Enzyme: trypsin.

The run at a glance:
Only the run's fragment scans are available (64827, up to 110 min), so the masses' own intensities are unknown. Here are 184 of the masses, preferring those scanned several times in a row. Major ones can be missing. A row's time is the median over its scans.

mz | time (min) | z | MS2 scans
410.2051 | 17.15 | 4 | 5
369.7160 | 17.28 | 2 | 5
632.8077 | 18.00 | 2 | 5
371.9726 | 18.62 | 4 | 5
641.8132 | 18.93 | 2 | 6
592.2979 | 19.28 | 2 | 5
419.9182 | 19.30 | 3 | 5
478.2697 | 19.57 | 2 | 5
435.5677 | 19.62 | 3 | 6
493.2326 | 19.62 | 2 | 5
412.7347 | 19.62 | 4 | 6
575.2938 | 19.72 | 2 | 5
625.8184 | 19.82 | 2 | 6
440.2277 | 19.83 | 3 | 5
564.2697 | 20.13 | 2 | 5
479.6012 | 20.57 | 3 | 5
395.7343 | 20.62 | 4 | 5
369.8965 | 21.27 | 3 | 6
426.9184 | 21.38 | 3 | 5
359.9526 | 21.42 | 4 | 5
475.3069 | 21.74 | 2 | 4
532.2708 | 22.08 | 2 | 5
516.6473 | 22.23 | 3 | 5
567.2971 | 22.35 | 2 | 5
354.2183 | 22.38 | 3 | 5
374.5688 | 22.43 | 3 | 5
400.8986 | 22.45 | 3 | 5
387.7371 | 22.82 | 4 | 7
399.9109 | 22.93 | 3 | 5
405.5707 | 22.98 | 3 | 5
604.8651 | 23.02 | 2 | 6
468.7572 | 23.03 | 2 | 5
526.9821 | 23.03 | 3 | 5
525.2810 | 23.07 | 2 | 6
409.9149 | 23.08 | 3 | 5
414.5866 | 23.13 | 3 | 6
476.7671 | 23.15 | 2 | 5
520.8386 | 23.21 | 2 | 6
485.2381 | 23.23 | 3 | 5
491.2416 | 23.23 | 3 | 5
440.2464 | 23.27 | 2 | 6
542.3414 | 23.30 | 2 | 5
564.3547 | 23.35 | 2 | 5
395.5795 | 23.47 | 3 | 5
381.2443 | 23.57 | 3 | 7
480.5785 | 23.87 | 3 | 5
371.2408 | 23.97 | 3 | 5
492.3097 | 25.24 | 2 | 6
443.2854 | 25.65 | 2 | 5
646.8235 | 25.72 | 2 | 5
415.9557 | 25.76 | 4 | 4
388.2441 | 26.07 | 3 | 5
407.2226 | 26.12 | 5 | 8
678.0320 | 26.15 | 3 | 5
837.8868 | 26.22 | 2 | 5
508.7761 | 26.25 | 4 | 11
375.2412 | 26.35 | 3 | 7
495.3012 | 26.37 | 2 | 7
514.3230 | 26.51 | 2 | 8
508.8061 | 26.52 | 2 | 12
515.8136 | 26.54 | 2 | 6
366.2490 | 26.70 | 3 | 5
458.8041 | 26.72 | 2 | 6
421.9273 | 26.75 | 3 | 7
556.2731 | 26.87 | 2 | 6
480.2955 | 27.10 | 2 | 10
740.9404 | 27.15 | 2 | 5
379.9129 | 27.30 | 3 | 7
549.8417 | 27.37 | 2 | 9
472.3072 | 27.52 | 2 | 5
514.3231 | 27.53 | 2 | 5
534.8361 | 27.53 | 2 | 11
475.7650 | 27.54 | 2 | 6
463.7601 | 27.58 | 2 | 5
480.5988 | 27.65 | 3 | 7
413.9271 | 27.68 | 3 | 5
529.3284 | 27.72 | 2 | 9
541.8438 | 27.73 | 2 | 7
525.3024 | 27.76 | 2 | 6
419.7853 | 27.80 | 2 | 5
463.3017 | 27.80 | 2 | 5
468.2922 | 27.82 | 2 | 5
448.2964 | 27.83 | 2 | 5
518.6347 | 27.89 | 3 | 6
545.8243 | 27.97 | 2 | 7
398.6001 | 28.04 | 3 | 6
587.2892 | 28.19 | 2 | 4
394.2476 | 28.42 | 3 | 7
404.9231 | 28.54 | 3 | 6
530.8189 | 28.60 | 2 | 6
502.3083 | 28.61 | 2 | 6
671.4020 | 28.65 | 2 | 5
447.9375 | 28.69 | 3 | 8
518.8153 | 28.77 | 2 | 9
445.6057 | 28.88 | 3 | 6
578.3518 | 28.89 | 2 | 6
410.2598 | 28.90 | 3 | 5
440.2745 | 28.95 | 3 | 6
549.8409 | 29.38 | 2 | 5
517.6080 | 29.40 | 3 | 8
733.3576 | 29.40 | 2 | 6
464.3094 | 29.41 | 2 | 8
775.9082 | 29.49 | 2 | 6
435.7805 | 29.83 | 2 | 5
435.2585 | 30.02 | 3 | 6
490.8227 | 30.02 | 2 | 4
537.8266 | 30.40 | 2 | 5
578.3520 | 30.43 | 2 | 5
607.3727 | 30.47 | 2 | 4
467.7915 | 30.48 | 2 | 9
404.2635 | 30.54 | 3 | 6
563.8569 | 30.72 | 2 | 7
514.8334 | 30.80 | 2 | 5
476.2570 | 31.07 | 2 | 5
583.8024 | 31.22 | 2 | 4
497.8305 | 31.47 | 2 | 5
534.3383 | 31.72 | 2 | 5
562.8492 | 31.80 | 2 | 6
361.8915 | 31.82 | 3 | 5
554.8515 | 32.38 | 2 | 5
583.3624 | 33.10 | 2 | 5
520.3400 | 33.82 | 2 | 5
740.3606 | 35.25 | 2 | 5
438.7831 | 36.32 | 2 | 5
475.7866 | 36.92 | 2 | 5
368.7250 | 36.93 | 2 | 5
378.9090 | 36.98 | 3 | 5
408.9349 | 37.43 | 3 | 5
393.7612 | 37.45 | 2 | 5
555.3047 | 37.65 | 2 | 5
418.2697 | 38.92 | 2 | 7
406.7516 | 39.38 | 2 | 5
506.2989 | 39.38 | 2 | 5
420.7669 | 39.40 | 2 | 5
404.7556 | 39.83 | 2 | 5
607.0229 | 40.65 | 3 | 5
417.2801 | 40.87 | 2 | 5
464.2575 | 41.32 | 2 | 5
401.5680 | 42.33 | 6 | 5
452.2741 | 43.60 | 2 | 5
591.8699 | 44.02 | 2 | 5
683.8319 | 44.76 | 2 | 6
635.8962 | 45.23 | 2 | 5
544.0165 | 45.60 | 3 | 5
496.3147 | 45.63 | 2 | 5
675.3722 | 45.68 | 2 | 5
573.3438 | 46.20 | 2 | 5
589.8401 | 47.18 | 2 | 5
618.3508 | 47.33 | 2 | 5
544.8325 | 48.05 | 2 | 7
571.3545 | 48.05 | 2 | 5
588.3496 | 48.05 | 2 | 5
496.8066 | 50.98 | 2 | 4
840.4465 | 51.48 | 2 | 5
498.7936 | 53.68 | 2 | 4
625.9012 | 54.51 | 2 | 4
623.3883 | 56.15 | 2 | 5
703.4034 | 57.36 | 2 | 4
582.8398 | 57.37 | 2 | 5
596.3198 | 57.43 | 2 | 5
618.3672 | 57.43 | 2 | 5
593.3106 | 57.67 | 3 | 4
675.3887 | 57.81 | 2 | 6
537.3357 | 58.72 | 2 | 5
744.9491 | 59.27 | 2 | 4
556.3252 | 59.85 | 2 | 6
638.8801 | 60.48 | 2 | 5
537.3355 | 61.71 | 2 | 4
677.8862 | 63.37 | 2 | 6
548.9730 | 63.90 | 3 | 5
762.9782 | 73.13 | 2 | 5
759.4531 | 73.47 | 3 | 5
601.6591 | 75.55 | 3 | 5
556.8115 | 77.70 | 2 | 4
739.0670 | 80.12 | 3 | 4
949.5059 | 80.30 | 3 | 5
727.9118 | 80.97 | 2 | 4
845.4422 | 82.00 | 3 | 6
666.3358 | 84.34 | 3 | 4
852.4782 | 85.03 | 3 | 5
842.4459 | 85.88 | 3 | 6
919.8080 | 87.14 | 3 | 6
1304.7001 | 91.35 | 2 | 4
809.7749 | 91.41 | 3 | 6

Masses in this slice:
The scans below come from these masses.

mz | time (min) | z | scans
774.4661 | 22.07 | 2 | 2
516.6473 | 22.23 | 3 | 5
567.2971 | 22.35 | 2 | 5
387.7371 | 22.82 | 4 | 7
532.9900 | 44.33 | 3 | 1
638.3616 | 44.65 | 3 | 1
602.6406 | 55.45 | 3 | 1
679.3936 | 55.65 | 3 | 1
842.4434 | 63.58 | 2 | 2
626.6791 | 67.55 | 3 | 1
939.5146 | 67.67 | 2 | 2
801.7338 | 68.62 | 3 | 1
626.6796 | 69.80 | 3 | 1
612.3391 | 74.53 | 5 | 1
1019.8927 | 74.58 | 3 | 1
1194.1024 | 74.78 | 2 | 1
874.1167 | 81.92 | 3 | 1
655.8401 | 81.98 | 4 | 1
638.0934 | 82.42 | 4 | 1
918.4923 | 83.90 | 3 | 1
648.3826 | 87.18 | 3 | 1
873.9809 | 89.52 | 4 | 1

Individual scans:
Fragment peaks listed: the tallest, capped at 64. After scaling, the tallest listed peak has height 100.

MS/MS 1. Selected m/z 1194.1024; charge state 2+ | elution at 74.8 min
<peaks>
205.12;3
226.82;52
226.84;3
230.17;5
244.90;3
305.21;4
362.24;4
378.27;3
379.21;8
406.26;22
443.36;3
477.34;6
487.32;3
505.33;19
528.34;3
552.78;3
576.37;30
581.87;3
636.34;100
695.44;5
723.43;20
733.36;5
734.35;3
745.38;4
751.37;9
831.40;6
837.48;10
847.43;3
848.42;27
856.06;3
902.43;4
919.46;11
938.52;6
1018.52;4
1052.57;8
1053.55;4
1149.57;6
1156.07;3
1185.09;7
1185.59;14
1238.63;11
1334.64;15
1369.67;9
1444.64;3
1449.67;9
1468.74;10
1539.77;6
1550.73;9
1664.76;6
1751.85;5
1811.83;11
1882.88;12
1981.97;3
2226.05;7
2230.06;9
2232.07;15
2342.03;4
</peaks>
Ranked matches:
- [TMTpro]-TVAFNTNGEMVAPN[Deamidated]GSIGFR (very high)
Matched peaks: 305.21 [whole tag] | 378.27 [a1] | 379.21 [y3] | 406.26 [b1] | 477.34 [a2] | 487.32 [b2-H2O] | 505.33 [b2] | 576.37 [b3] | 636.34 [y6] | 695.44 [a4] | 723.43 [b4] | 733.36 [y7-H2O] | 751.37 [y7] | 831.40 [y8-NH3] | 837.48 [b5] | 848.42 [y8] | 902.43 [y9-NH3] | 919.46 [y9] | 938.52 [b6] | 1018.52 [y10] | 1052.57 [b7] | 1149.57 [y11] | 1185.09 [precursor-H2O²⁺] | 1185.59 [precursor-NH3²⁺] | 1238.63 [b9] | 1369.67 [b10] | 1449.67 [y14] | 1468.74 [b11] | 1539.77 [b12] | 1550.73 [y15] | 1664.76 [y16] | 1751.85 [b14] | 1811.83 [y17] | 1882.88 [y18]

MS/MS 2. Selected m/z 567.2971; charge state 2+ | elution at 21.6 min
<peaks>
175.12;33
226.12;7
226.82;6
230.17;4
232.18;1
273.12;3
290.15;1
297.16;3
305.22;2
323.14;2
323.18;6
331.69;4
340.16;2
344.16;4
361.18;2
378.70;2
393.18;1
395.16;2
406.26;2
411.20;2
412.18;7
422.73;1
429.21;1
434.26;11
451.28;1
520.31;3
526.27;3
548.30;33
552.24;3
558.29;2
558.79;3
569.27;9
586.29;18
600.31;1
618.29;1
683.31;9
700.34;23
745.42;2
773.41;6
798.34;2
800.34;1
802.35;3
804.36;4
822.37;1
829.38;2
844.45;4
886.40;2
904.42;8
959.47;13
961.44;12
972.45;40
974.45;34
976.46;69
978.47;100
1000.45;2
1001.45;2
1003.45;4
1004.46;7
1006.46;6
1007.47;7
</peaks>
Ranked matches:
- [TMTpro]-ENPQADR (very high)
Matched peaks: 175.12 [y1] | 273.12 [y2-NH3] | 290.15 [y2] | 297.16 [PQA internal] | 305.22 [whole tag] | 340.16 [NPQ internal] | 344.16 [y3-NH3] | 361.18 [y3] | 406.26 [a1] | 411.20 [NPQA internal] | 412.18 [PQAD internal] | 434.26 [b1] | 520.31 [a2] | 548.30 [b2] | 558.29 [precursor-H2O²⁺] | 558.79 [precursor-NH3²⁺] | 569.27 [y5-NH3] | 586.29 [y5] | 683.31 [y6-NH3] | 700.34 [y6] | 745.42 [a4] | 773.41 [b4] | 844.45 [b5] | 959.47 [b6]

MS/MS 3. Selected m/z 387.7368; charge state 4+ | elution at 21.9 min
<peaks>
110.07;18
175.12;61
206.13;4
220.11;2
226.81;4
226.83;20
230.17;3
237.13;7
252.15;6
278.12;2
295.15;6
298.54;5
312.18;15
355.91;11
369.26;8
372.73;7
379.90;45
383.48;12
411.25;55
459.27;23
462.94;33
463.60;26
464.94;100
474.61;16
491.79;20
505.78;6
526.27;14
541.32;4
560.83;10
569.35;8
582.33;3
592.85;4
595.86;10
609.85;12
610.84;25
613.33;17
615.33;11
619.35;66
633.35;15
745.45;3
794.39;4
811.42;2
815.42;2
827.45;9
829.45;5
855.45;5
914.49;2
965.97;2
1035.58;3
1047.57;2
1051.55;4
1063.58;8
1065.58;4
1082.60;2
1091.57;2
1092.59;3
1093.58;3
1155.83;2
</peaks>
Ranked matches:
- [TMTpro]-K[TMTpro]REDVHR (very high)
Matched peaks: 110.07 [Imm-H] | 175.12 [y1] | 206.13 [y3²⁺] | 295.15 [y2-NH3] | 298.54 [b2³⁺] | 312.18 [y2] | 369.26 [b1²⁺] | 379.90 [b4³⁺] | 383.48 [precursor-NH3⁴⁺] | 411.25 [y3] | 526.27 [y4] | 560.83 [b4-NH3²⁺] | 569.35 [b4²⁺] | 794.39 [y6-NH3] | 811.42 [y6]

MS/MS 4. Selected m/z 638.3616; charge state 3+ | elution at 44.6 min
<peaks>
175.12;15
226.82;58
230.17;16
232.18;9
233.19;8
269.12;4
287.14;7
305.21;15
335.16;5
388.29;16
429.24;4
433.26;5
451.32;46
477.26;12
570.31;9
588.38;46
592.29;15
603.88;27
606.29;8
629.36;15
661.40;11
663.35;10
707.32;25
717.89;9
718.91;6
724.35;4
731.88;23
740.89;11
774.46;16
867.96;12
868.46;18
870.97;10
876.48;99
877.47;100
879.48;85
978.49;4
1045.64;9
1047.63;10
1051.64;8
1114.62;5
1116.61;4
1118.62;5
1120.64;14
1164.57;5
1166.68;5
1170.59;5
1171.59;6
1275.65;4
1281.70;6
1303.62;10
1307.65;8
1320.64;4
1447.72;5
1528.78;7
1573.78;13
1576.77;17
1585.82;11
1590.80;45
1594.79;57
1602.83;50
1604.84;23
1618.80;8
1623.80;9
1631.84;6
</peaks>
Ranked matches:
- [TMTpro]-GDDDK[TMTpro]WHK[TMTpro] (very high)
Matched peaks: 305.21 [whole tag] | 451.32 [y1] | 477.26 [b2] | 570.31 [b5²⁺] | 588.38 [y2] | 592.29 [b3] | 603.88 [y4²⁺] | 661.40 [y5²⁺] | 663.35 [b6²⁺] | 707.32 [b4] | 718.91 [y6²⁺] | 731.88 [b7²⁺] | 774.46 [y3]

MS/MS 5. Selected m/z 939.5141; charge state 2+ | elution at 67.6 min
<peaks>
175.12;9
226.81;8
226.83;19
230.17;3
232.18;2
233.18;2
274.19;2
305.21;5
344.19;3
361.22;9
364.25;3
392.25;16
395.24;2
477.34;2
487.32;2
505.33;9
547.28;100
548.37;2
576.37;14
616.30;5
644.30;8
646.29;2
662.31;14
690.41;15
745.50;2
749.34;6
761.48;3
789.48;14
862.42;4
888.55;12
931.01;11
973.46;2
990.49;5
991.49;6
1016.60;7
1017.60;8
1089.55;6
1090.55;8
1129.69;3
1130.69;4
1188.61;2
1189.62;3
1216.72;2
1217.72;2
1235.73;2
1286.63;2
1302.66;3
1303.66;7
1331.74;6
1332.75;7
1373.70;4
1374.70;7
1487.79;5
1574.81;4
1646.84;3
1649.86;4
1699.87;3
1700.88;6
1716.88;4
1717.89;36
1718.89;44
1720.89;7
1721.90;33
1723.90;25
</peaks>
Ranked matches:
- [TMTpro]-SLANVVQLSN[Deamidated]GESVR (very high)
Matched peaks: 175.12 [y1] | 274.19 [y2] | 305.21 [whole tag] | 344.19 [y3-NH3] | 361.22 [y3] | 364.25 [a1] | 392.25 [b1] | 477.34 [a2] | 487.32 [b2-H2O] | 505.33 [b2] | 547.28 [y5] | 548.37 [a3] | 576.37 [b3] | 644.30 [y6-H2O] | 662.31 [y6] | 690.41 [b4] | 749.34 [y7] | 761.48 [a5] | 789.48 [b5] | 862.42 [y8] | 888.55 [b6] | 931.01 [precursor-NH3²⁺] | 973.46 [y9-NH3] | 990.49 [y9] | 991.49 [y9 iso1] | 1016.60 [b7] | 1017.60 [b7 iso1] | 1089.55 [y10] | 1129.69 [b8] | 1130.69 [b8 iso1] | 1216.72 [b9] | 1217.72 [b9 iso1] | 1302.66 [y12] | 1331.74 [b10] | 1332.75 [b10 iso1] | 1373.70 [y13]

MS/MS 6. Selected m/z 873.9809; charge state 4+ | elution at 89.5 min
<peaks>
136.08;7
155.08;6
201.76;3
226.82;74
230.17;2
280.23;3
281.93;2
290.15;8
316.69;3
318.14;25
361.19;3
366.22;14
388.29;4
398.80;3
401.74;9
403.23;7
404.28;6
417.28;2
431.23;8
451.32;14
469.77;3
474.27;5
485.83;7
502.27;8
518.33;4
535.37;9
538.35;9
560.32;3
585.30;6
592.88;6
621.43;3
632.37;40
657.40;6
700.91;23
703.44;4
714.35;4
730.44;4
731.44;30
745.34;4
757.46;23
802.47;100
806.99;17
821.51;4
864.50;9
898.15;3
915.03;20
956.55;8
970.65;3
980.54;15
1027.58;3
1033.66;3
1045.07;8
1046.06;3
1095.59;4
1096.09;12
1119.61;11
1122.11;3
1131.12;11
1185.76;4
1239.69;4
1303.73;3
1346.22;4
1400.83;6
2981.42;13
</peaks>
Ranked matches:
- [TMTpro]-VNNVAPGYIATEMTDVLSEDVK[TMTpro]SK[TMTpro] (very high)
Matched peaks: 136.08 [Imm-Y] | 155.08 [PG internal] | 318.14 [PGY internal] | 404.28 [b1] | 431.23 [PGYI internal] | 451.32 [y1] | 485.83 [y3²⁺] | 502.27 [PGYIA internal] | 518.33 [b2] | 535.37 [y4²⁺] | 538.35 [y2] | 592.88 [y5²⁺] | 632.37 [b3] | 657.40 [y6²⁺] | 700.91 [y7²⁺] | 703.44 [a4] | 731.44 [b4] | 757.46 [y8²⁺] | 802.47 [b5] | 806.99 [y9²⁺] | 864.50 [y10²⁺] | 915.03 [y11²⁺] | 956.55 [b7] | 970.65 [y3] | 980.54 [y12²⁺] | 1045.07 [y13²⁺] | 1095.59 [y14²⁺] | 1119.61 [b8] | 1122.11 [y15-H2O²⁺] | 1131.12 [y15²⁺] | 1303.73 [b10] | 1346.22 [y19²⁺] | 1400.83 [y7]

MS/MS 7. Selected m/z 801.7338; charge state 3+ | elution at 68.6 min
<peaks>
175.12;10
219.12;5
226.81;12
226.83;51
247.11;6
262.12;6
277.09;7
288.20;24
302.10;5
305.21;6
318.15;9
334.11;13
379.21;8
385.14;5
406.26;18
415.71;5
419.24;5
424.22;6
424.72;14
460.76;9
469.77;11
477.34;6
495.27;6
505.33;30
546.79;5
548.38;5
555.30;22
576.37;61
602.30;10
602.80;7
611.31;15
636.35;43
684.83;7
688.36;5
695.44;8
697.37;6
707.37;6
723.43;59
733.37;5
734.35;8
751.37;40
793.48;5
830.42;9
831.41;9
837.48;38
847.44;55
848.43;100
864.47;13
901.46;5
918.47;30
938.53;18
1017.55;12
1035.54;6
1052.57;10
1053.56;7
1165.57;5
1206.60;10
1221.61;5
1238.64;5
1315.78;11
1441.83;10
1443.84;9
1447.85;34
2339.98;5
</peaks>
Compared with scan 1, this peptide measures about 15.99 Da heavier. Recurring here: that scan's b5, b6, b7, b9, y3, y6, y7 and y8. Shifted by that mass: that scan's y11 to 1165.57.
Ranked matches:
- [TMTpro]-TVAFNTNGEM[Oxidation]VAPN[Deamidated]GSIGFR (moderate)
- [TMTpro]-TVAFNTN[Deamidated]GEM[Oxidation]VAPNGSIGFR (very low)
Positional isomers that this scan does not fully resolve.
Matched peaks (best match): 175.12 [y1] | 219.12 [M[Oxidation]V-CO internal] | 247.11 [M[Oxidation]V internal] | 262.12 [FN internal] | 277.09 [EM[Oxidation] internal] | 305.21 [whole tag] | 318.15 [M[Oxidation]VA internal] | 334.11 [GEM[Oxidation] internal] | 379.21 [y3] | 406.26 [b1] | 415.71 [y8-H2O²⁺] | 424.72 [y8²⁺] | 477.34 [a2] | 505.33 [b2] | 548.38 [a3] | 576.37 [b3] | 636.35 [y6] | 695.44 [a4] | 723.43 [b4] | 734.35 [y7-NH3] | 751.37 [y7] | 830.42 [y8-H2O] | 837.48 [b5] | 848.43 [y8] | 938.53 [b6] | 1035.54 [b7-NH3] | 1052.57 [b7] | 1165.57 [y11] | 1221.61 [b9-NH3] | 1238.64 [b9]

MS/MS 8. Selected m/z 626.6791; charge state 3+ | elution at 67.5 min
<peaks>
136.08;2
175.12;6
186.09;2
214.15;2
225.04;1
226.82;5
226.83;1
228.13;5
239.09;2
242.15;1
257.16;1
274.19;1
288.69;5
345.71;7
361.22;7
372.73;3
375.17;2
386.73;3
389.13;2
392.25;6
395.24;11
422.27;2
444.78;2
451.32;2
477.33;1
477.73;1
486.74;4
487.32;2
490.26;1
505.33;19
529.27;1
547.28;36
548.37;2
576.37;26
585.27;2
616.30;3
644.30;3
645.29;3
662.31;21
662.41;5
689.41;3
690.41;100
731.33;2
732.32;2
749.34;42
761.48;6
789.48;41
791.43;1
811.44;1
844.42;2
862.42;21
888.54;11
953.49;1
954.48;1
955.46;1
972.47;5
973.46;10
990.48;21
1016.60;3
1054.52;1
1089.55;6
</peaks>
Same neutral mass as scan 5, at another charge and at about the same time. The peaks in common include scan 5's y2, y3, y5, y6, y7, y8, y9 and y10.
Ranked matches:
- [TMTpro]-SLANVVQLSN[Deamidated]GESVR (very high)
Matched peaks: 175.12 [y1] | 186.09 [AN internal] | 214.15 [QL-CO internal] | 228.13 [VQ internal] | 242.15 [QL internal] | 257.16 [y2-NH3] | 274.19 [y2] | 361.22 [y3] | 375.17 [y7²⁺] | 389.13 [SN[Deamidated]GE internal] | 392.25 [b1] | 477.33 [a2] | 486.74 [y9-H2O²⁺] | 487.32 [b2-H2O] | 490.26 [y4] | 505.33 [b2] | 529.27 [y5-H2O] | 547.28 [y5] | 548.37 [a3] | 576.37 [b3] | 644.30 [y6-H2O] | 645.29 [y6-NH3] | 662.31 [y6] | 662.41 [a4] | 690.41 [b4] | 731.33 [y7-H2O] | 732.32 [y7-NH3] | 749.34 [y7] | 761.48 [a5] | 789.48 [b5] | 844.42 [y8-H2O] | 862.42 [y8] | 888.54 [b6] | 972.47 [y9-H2O] | 973.46 [y9-NH3] | 990.48 [y9] | 1016.60 [b7] | 1089.55 [y10]

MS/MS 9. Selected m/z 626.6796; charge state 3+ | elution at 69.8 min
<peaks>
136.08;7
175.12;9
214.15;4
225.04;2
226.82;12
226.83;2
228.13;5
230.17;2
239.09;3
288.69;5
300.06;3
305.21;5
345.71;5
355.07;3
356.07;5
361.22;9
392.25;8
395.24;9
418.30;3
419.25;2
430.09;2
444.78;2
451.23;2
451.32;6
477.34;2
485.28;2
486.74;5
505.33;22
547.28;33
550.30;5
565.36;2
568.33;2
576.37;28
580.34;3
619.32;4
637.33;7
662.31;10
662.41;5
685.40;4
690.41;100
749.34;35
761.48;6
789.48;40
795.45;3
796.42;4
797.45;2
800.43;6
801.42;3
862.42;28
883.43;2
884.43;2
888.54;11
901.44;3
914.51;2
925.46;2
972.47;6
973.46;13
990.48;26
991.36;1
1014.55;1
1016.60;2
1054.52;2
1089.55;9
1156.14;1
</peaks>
The same precursor as scan 8, but 2 min later. Recurring here: that scan's y1, y3, y5, y6, y7, y8, y9 and y10.
Ranked matches:
- [TMTpro]-SLANVVQLSN[Deamidated]GESVR (very high)
Matched peaks: 175.12 [y1] | 228.13 [VQ internal] | 305.21 [whole tag] | 361.22 [y3] | 392.25 [b1] | 477.34 [a2] | 486.74 [y9-H2O²⁺] | 505.33 [b2] | 547.28 [y5] | 576.37 [b3] | 662.31 [y6] | 662.41 [a4] | 690.41 [b4] | 749.34 [y7] | 761.48 [a5] | 789.48 [b5] | 862.42 [y8] | 888.54 [b6] | 972.47 [y9-H2O] | 973.46 [y9-NH3] | 990.48 [y9] | 1016.60 [b7] | 1089.55 [y10]

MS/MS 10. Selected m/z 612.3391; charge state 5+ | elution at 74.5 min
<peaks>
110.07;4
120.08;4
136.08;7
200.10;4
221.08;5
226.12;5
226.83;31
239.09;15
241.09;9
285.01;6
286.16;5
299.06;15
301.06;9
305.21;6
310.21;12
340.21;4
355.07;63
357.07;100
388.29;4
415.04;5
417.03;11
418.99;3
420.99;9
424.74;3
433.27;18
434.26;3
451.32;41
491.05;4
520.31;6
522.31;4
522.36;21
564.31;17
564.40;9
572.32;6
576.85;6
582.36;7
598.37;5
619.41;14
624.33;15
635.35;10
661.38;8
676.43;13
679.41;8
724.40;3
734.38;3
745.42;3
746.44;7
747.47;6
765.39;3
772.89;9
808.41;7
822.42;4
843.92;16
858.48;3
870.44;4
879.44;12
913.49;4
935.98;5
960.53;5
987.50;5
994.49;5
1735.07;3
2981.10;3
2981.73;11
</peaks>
Ranked matches:
- [TMTpro]-QMAESGVTLHADAAALAQLQAGPAK[TMTpro] (very high)
Matched peaks: 110.07 [Imm-H] | 226.12 [AGP internal] | 305.21 [whole tag] | 310.21 [y3²⁺] | 433.27 [b1] | 451.32 [y1] | 522.36 [y2] | 564.31 [b2] | 619.41 [y3] | 635.35 [b3] | 676.43 [y4] | 747.47 [y5] | 772.89 [b12²⁺] | 808.41 [b13²⁺] | 843.92 [b14²⁺] | 870.44 [b15-H2O²⁺] | 879.44 [b15²⁺] | 935.98 [b16²⁺]

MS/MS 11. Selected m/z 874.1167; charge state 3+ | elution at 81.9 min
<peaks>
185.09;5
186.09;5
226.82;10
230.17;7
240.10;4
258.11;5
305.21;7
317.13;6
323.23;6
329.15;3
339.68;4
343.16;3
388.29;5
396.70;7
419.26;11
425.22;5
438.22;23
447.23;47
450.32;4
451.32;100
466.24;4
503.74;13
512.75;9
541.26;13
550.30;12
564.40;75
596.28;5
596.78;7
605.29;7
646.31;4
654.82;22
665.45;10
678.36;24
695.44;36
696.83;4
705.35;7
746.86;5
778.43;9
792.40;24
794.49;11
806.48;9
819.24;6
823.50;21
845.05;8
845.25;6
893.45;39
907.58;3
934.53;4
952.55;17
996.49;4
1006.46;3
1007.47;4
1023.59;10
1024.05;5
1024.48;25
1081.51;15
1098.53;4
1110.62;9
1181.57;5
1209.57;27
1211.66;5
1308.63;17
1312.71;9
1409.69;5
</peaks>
Ranked matches:
- [TMTpro]-NMQNTMGQVTTSAEQMLK[TMTpro] (very high)
Matched peaks: 186.09 [GQ internal] | 240.10 [EQ-H2O internal] | 258.11 [EQ internal] | 305.21 [whole tag] | 317.13 [MGQ internal] | 329.15 [AEQ internal] | 419.26 [b1] | 451.32 [y1] | 550.30 [b2] | 564.40 [y2] | 678.36 [b3] | 695.44 [y3] | 792.40 [b4] | 806.48 [y4-NH3] | 823.50 [y4] | 893.45 [b5] | 934.53 [y5-H2O] | 952.55 [y5] | 996.49 [a6] | 1007.47 [b6-NH3] | 1023.59 [y6] | 1024.48 [b6] | 1081.51 [b7] | 1110.62 [y7] | 1181.57 [a8] | 1209.57 [b8] | 1211.66 [y8] | 1308.63 [b9] | 1312.71 [y9] | 1409.69 [b10]

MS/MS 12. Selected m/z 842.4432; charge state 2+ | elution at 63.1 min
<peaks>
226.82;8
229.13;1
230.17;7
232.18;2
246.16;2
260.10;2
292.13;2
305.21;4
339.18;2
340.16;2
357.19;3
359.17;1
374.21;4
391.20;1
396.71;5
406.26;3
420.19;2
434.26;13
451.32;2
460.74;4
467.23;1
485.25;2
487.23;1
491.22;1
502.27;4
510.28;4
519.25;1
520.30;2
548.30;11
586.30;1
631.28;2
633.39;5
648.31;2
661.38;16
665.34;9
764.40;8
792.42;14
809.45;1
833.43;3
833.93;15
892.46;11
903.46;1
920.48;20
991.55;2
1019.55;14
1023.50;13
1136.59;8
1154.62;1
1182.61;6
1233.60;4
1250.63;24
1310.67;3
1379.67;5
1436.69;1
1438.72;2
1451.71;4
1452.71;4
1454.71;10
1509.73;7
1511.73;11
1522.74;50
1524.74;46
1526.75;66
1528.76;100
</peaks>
Ranked matches:
- [TMTpro]-ENLMQVYQQAR (very high)
Matched peaks: 229.13 [y2-NH3] | 246.16 [y2] | 305.21 [whole tag] | 357.19 [y3-NH3] | 359.17 [NLM internal] | 374.21 [y3] | 391.20 [QVY internal] | 406.26 [a1] | 420.19 [YQQ internal] | 434.26 [b1] | 485.25 [y4-NH3] | 487.23 [NLMQ internal] | 491.22 [YQQA internal] | 502.27 [y4] | 519.25 [QVYQ internal] | 520.30 [a2] | 548.30 [b2] | 633.39 [a3] | 648.31 [y5-NH3] | 661.38 [b3] | 665.34 [y5] | 764.40 [y6] | 792.42 [b4] | 833.43 [precursor-H2O²⁺] | 833.93 [precursor-NH3²⁺] | 892.46 [y7] | 903.46 [b5-NH3] | 920.48 [b5] | 991.55 [a6] | 1019.55 [b6] | 1023.50 [y8] | 1136.59 [y9] | 1154.62 [a7] | 1182.61 [b7] | 1233.60 [y10-NH3] | 1250.63 [y10] | 1310.67 [b8] | 1438.72 [b9]

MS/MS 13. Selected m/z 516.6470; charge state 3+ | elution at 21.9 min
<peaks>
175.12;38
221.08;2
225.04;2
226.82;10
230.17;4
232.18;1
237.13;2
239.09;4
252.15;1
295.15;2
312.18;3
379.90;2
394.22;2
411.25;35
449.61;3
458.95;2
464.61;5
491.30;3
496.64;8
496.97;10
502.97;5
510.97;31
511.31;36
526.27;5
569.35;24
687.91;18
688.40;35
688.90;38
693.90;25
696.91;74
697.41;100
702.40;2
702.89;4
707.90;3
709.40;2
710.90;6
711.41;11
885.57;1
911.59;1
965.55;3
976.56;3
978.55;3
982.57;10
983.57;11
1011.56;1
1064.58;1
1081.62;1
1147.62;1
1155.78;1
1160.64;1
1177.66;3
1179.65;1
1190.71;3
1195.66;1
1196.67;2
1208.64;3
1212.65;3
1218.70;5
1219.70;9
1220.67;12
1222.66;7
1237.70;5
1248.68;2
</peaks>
The same neutral mass as scan 3, at another charge and at about the same time. Recurring here: scan 3's b4²⁺, y1, y2, y3 and y4.
Ranked matches:
- [TMTpro]-K[TMTpro]REDVHR (high)
Matched peaks: 175.12 [y1] | 295.15 [y2-NH3] | 312.18 [y2] | 394.22 [y3-NH3] | 411.25 [y3] | 510.97 [precursor-NH3³⁺] | 511.31 [precursor-NH3³⁺ iso1] | 526.27 [y4] | 569.35 [b4²⁺]

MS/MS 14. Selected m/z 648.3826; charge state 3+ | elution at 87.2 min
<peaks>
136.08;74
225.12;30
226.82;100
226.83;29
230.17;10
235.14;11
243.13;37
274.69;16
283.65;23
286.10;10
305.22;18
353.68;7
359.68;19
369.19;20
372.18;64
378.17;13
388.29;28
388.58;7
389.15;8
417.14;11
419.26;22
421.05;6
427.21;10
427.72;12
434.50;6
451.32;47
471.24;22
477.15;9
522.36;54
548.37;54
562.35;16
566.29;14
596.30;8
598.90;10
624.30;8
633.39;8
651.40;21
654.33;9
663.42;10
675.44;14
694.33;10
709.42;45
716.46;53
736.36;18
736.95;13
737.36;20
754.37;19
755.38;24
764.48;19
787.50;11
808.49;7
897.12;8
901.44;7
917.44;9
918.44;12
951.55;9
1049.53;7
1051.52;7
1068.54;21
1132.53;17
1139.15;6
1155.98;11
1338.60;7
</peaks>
Ranked matches:
- [Acetyl]-SLEVFEK[TMTpro]LEAK[TMTpro] (very high)
Matched peaks: 225.12 [b2-H2O] | 243.13 [b2] | 305.22 [whole tag] | 372.18 [b3] | 451.32 [y1] | 471.24 [b4] | 522.36 [y2] | 598.90 [y5²⁺] | 633.39 [y3-H2O] | 651.40 [y3] | 663.42 [y6²⁺] | 675.44 [EK[TMTpro]L internal] | 709.42 [FEK[TMTpro] internal] | 736.95 [y7²⁺] | 764.48 [y4] | 808.49 [VFEK[TMTpro] internal]

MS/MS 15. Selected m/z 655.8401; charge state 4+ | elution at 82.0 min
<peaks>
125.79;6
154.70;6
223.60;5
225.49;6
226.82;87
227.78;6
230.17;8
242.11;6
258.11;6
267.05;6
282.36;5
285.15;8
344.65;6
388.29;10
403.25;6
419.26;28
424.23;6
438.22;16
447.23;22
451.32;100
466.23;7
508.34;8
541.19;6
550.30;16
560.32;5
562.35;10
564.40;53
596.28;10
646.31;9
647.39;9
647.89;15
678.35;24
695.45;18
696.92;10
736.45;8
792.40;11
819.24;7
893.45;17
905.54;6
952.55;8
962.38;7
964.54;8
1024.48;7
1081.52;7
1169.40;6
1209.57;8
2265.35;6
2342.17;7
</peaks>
Same neutral mass as scan 11, in a different charge state and at about the same time. Recurring here: scan 11's b5, b6, b7, b8, y1, y2, y3 and y5.
Ranked matches:
- [TMTpro]-NMQNTMGQVTTSAEQMLK[TMTpro] (very high)
Matched peaks: 258.11 [EQ internal] | 285.15 [GQV internal] | 419.26 [b1] | 451.32 [y1] | 550.30 [b2] | 564.40 [y2] | 678.35 [b3] | 695.45 [y3] | 792.40 [b4] | 893.45 [b5] | 952.55 [y5] | 1024.48 [b6] | 1081.52 [b7] | 1209.57 [b8]

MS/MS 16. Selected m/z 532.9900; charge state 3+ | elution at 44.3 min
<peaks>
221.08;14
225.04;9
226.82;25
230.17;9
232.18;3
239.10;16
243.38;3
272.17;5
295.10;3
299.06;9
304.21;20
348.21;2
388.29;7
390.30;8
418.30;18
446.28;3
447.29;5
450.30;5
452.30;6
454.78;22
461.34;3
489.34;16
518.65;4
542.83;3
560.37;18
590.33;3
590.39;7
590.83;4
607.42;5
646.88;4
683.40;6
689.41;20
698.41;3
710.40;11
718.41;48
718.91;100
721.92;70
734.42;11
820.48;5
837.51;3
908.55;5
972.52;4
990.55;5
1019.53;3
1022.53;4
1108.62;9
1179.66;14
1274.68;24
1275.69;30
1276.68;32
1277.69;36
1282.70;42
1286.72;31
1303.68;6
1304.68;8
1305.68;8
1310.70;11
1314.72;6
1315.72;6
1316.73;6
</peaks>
Ranked matches:
- [TMTpro]-LAAEATEK[TMTpro]R (very high)
Matched peaks: 304.21 [y2²⁺] | 390.30 [a1] | 418.30 [b1] | 454.78 [y5²⁺] | 461.34 [a2] | 489.34 [b2] | 560.37 [b3] | 590.33 [y8²⁺] | 590.39 [y2-NH3] | 590.83 [y8²⁺ iso1] | 607.42 [y2] | 689.41 [b4] | 820.48 [y4-NH3] | 837.51 [y4] | 908.55 [y5] | 972.52 [b7-H2O] | 990.55 [b7] | 1108.62 [y7] | 1179.66 [y8]

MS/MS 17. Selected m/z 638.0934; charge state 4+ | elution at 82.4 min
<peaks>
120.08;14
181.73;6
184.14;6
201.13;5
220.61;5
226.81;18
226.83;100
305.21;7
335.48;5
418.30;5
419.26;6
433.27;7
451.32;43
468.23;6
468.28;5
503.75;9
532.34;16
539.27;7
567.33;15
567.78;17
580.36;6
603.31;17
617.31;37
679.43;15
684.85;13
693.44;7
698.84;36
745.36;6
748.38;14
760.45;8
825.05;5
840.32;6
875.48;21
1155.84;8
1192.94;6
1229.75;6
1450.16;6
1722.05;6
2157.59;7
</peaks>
Ranked matches:
- [TMTpro]-NTYHN[Deamidated]AAGVYVFEVDLK[TMTpro] (high)
- [TMTpro]-N[Deamidated]TYHNAAGVYVFEVDLK[TMTpro] (very low)
Positional isomers that this scan does not fully resolve.
Matched peaks (best match): 120.08 [Imm-F] | 305.21 [whole tag] | 419.26 [b1] | 451.32 [y1] | 468.23 [b5²⁺] | 503.75 [b6²⁺] | 539.27 [b7²⁺] | 567.78 [b8²⁺] | 617.31 [b9²⁺] | 679.43 [y3] | 698.84 [b10²⁺] | 748.38 [b11²⁺]

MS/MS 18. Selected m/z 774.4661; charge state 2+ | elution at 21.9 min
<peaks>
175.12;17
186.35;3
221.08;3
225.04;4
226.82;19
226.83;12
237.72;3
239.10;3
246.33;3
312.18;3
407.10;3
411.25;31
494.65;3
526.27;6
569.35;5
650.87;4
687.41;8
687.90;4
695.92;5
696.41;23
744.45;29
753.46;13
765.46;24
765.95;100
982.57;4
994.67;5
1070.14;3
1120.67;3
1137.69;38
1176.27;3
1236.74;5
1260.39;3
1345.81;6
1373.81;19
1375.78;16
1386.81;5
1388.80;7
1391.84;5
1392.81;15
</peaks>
The same neutral mass as scan 3, at another charge and at about the same time. The peaks in common include that scan's b4²⁺, y1, y2, y3 and y4.
Ranked matches:
- [TMTpro]-K[TMTpro]REDVHR (high)
Matched peaks: 175.12 [y1] | 312.18 [y2] | 411.25 [y3] | 526.27 [y4] | 569.35 [b4²⁺] | 687.41 [b6²⁺] | 765.46 [precursor-H2O²⁺] | 765.95 [precursor-NH3²⁺] | 994.67 [a3] | 1120.67 [b4-NH3] | 1137.69 [b4] | 1236.74 [b5] | 1373.81 [b6]

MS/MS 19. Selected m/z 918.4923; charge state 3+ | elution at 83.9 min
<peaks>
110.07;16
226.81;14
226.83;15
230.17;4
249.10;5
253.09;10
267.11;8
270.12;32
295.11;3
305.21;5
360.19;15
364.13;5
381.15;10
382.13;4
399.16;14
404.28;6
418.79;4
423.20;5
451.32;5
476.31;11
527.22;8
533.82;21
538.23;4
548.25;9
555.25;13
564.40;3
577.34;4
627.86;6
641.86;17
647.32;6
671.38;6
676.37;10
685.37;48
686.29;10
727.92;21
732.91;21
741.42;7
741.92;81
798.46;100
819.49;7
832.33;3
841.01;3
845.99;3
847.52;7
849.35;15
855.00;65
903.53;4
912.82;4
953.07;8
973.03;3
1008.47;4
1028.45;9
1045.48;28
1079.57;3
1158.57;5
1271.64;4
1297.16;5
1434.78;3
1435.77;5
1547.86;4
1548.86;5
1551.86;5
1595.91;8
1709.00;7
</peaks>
Ranked matches:
- [TMTpro]-VK[TMTpro]DDSESLLLPVYMGVEHN (very high)
Matched peaks: 110.07 [Imm-H] | 249.10 [EH-H2O internal] | 253.09 [y2-NH3] | 267.11 [EH internal] | 270.12 [y2] | 295.11 [YM internal] | 305.21 [whole tag] | 360.19 [PVY internal] | 381.15 [y3-H2O] | 382.13 [y3-NH3] | 399.16 [y3] | 404.28 [b1] | 418.79 [b2²⁺] | 423.20 [GVEH internal] | 476.31 [b3²⁺] | 533.82 [b4²⁺] | 538.23 [y5-NH3] | 548.25 [PVYMG internal] | 555.25 [y5] | 577.34 [b5²⁺] | 641.86 [b6²⁺] | 647.32 [PVYMGV internal] | 676.37 [b7-H2O²⁺] | 685.37 [b7²⁺] | 686.29 [y6] | 732.91 [b8-H2O²⁺] | 741.92 [b8²⁺] | 798.46 [b9²⁺] | 832.33 [y7-NH3] | 845.99 [b10-H2O²⁺] | 849.35 [y7] | 855.00 [b10²⁺] | 903.53 [b11²⁺] | 912.82 [precursor-NH3³⁺] | 953.07 [b12²⁺] | 1028.45 [y9-NH3] | 1045.48 [y9] | 1158.57 [y10] | 1271.64 [y11] | 1595.91 [b9] | 1709.00 [b10]

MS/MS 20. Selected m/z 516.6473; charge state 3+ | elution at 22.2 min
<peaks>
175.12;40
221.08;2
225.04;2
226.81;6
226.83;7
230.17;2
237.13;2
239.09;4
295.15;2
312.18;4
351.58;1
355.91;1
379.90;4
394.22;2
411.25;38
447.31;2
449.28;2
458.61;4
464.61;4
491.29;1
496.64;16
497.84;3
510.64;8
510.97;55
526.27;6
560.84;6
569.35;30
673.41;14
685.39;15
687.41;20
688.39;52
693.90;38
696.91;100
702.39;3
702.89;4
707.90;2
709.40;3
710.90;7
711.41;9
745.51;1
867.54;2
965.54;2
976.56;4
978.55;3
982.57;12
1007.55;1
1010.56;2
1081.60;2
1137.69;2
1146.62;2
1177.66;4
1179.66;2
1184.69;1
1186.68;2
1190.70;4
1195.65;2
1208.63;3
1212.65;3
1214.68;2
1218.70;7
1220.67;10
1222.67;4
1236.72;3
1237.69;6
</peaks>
The same precursor as scan 13 and at about the same time. The peaks in common include scan 13's b4²⁺, y1, y2, y3 and y4.
Ranked matches:
- [TMTpro]-K[TMTpro]REDVHR (very high)
Matched peaks: 175.12 [y1] | 295.15 [y2-NH3] | 312.18 [y2] | 394.22 [y3-NH3] | 411.25 [y3] | 447.31 [b2²⁺] | 510.64 [precursor-H2O³⁺] | 510.97 [precursor-NH3³⁺] | 526.27 [y4] | 560.84 [b4-NH3²⁺] | 569.35 [b4²⁺] | 687.41 [b6²⁺] | 1137.69 [b4]

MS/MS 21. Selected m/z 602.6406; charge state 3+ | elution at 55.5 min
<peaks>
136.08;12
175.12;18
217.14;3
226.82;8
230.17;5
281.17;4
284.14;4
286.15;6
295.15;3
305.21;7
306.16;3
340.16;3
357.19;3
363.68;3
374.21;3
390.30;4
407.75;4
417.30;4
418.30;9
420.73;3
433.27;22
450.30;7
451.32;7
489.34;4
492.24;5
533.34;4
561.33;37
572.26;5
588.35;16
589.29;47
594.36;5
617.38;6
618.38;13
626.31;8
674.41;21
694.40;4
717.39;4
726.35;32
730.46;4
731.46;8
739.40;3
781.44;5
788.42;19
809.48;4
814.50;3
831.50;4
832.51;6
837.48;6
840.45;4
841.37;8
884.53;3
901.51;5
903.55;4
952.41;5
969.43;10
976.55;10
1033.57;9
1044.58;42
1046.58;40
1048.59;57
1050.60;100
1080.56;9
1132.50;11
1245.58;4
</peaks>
Ranked matches:
- [TMTpro]-QQLYQDHPWMR (very high)
Matched peaks: 136.08 [Imm-Y] | 175.12 [y1] | 295.15 [y4²⁺] | 305.21 [whole tag] | 306.16 [y2] | 363.68 [y5²⁺] | 433.27 [b1] | 492.24 [y3] | 533.34 [a2] | 561.33 [b2] | 572.26 [y4-NH3] | 589.29 [y4] | 674.41 [b3] | 726.35 [y5] | 809.48 [a4] | 837.48 [b4] | 841.37 [y6] | 952.41 [y7-NH3] | 969.43 [y7] | 1080.56 [b6] | 1132.50 [y8] | 1245.58 [y9]
Probable co-eluting peptide: [TMTpro]-IAELTAQR [z=2] - 374.21 [y3] | 489.34 [b2] | 588.35 [y5] | 618.38 [b3] | 717.39 [y6] | 731.46 [b4] | 788.42 [y7] | 832.51 [b5] | 903.55 [b6]

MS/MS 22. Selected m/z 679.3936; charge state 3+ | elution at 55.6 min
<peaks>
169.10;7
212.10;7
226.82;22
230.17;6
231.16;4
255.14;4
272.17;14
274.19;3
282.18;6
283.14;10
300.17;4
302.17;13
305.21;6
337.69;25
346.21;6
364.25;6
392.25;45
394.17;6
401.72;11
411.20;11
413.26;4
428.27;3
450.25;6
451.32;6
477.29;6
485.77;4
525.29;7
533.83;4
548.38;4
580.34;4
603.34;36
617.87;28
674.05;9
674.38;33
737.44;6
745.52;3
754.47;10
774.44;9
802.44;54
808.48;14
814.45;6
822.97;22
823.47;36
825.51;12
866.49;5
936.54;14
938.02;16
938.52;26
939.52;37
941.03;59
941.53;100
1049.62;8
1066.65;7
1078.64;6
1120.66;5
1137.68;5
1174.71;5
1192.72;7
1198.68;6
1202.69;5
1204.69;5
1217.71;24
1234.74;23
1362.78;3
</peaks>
Ranked matches:
- [TMTpro]-SPNAQPALQAVINRPR (very high)
Matched peaks: 169.10 [PA internal] | 212.10 [PN internal] | 255.14 [y2-NH3] | 272.17 [y2] | 282.18 [PAL internal] | 283.14 [PNA internal] | 305.21 [whole tag] | 364.25 [a1] | 392.25 [b1] | 411.20 [PNAQ internal] | 413.26 [y7²⁺] | 428.27 [y3] | 477.29 [y8²⁺] | 525.29 [y4-NH3] | 533.83 [y9²⁺] | 580.34 [PALQAV internal] | 603.34 [b3] | 617.87 [y11²⁺] | 674.38 [b4] | 737.44 [y6-NH3] | 754.47 [y6] | 774.44 [y14²⁺] | 802.44 [b5] | 808.48 [y7-NH3] | 814.45 [y15-NH3²⁺] | 822.97 [y15²⁺] | 823.47 [y15²⁺ iso1] | 825.51 [y7] | 936.54 [y8-NH3] | 1049.62 [y9-NH3] | 1066.65 [y9] | 1120.66 [y10-NH3] | 1137.68 [y10] | 1217.71 [y11-NH3] | 1234.74 [y11] | 1362.78 [y12]

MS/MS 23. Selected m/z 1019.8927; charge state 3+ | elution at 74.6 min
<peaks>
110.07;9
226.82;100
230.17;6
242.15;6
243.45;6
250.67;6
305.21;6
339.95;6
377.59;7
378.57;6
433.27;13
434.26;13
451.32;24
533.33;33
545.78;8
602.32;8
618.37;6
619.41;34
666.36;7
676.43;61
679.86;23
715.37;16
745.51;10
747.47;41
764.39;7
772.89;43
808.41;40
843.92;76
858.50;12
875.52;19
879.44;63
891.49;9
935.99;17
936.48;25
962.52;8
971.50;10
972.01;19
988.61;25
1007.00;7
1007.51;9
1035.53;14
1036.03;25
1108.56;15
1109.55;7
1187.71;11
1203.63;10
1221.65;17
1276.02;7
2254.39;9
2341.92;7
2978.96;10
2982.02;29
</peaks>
The same neutral mass as scan 10, in a different charge state and at about the same time. Recurring here: that scan's b13²⁺, b14²⁺, b15²⁺, b16²⁺, y1, y3, y4 and y5.
Ranked matches:
- [TMTpro]-QMAESGVTLHADAAALAQLQAGPAK[TMTpro] (very high)
Matched peaks: 110.07 [Imm-H] | 242.15 [QL internal] | 305.21 [whole tag] | 433.27 [b1] | 451.32 [y1] | 619.41 [y3] | 676.43 [y4] | 679.86 [b10²⁺] | 715.37 [b11²⁺] | 747.47 [y5] | 764.39 [b4] | 772.89 [b12²⁺] | 808.41 [b13²⁺] | 843.92 [b14²⁺] | 858.50 [y6-NH3] | 875.52 [y6] | 879.44 [b15²⁺] | 935.99 [b16²⁺] | 936.48 [b16²⁺ iso1] | 971.50 [b17²⁺] | 972.01 [b17²⁺ iso1] | 988.61 [y7] | 1007.51 [b7] | 1035.53 [b18²⁺] | 1036.03 [b18²⁺ iso1] | 1108.56 [b8] | 1187.71 [y9] | 1203.63 [b9-H2O] | 1221.65 [b9]

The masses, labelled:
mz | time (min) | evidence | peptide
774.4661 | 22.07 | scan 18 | [TMTpro]-K[TMTpro]REDVHR
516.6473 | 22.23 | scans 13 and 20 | [TMTpro]-K[TMTpro]REDVHR
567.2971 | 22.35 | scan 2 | [TMTpro]-ENPQADR
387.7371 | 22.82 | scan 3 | [TMTpro]-K[TMTpro]REDVHR
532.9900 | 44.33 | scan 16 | [TMTpro]-LAAEATEK[TMTpro]R
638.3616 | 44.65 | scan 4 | [TMTpro]-GDDDK[TMTpro]WHK[TMTpro]
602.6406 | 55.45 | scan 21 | [TMTpro]-QQLYQDHPWMR
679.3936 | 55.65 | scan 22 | [TMTpro]-SPNAQPALQAVINRPR
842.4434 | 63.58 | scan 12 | [TMTpro]-ENLMQVYQQAR
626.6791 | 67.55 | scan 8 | [TMTpro]-SLANVVQLSN[Deamidated]GESVR
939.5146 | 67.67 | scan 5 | [TMTpro]-SLANVVQLSN[Deamidated]GESVR
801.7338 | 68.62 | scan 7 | [TMTpro]-TVAFNTNGEM[Oxidation]VAPN[Deamidated]GSIGFR (site uncertain)
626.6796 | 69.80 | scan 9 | [TMTpro]-SLANVVQLSN[Deamidated]GESVR
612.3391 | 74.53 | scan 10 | [TMTpro]-QMAESGVTLHADAAALAQLQAGPAK[TMTpro]
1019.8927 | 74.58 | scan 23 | [TMTpro]-QMAESGVTLHADAAALAQLQAGPAK[TMTpro]
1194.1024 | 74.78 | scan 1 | [TMTpro]-TVAFNTNGEMVAPN[Deamidated]GSIGFR
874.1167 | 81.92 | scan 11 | [TMTpro]-NMQNTMGQVTTSAEQMLK[TMTpro]
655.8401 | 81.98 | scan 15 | [TMTpro]-NMQNTMGQVTTSAEQMLK[TMTpro]
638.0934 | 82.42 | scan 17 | [TMTpro]-NTYHN[Deamidated]AAGVYVFEVDLK[TMTpro] (site uncertain)
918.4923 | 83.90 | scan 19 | [TMTpro]-VK[TMTpro]DDSESLLLPVYMGVEHN
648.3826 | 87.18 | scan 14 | [Acetyl]-SLEVFEK[TMTpro]LEAK[TMTpro]
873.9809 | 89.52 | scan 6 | [TMTpro]-VNNVAPGYIATEMTDVLSEDVK[TMTpro]SK[TMTpro]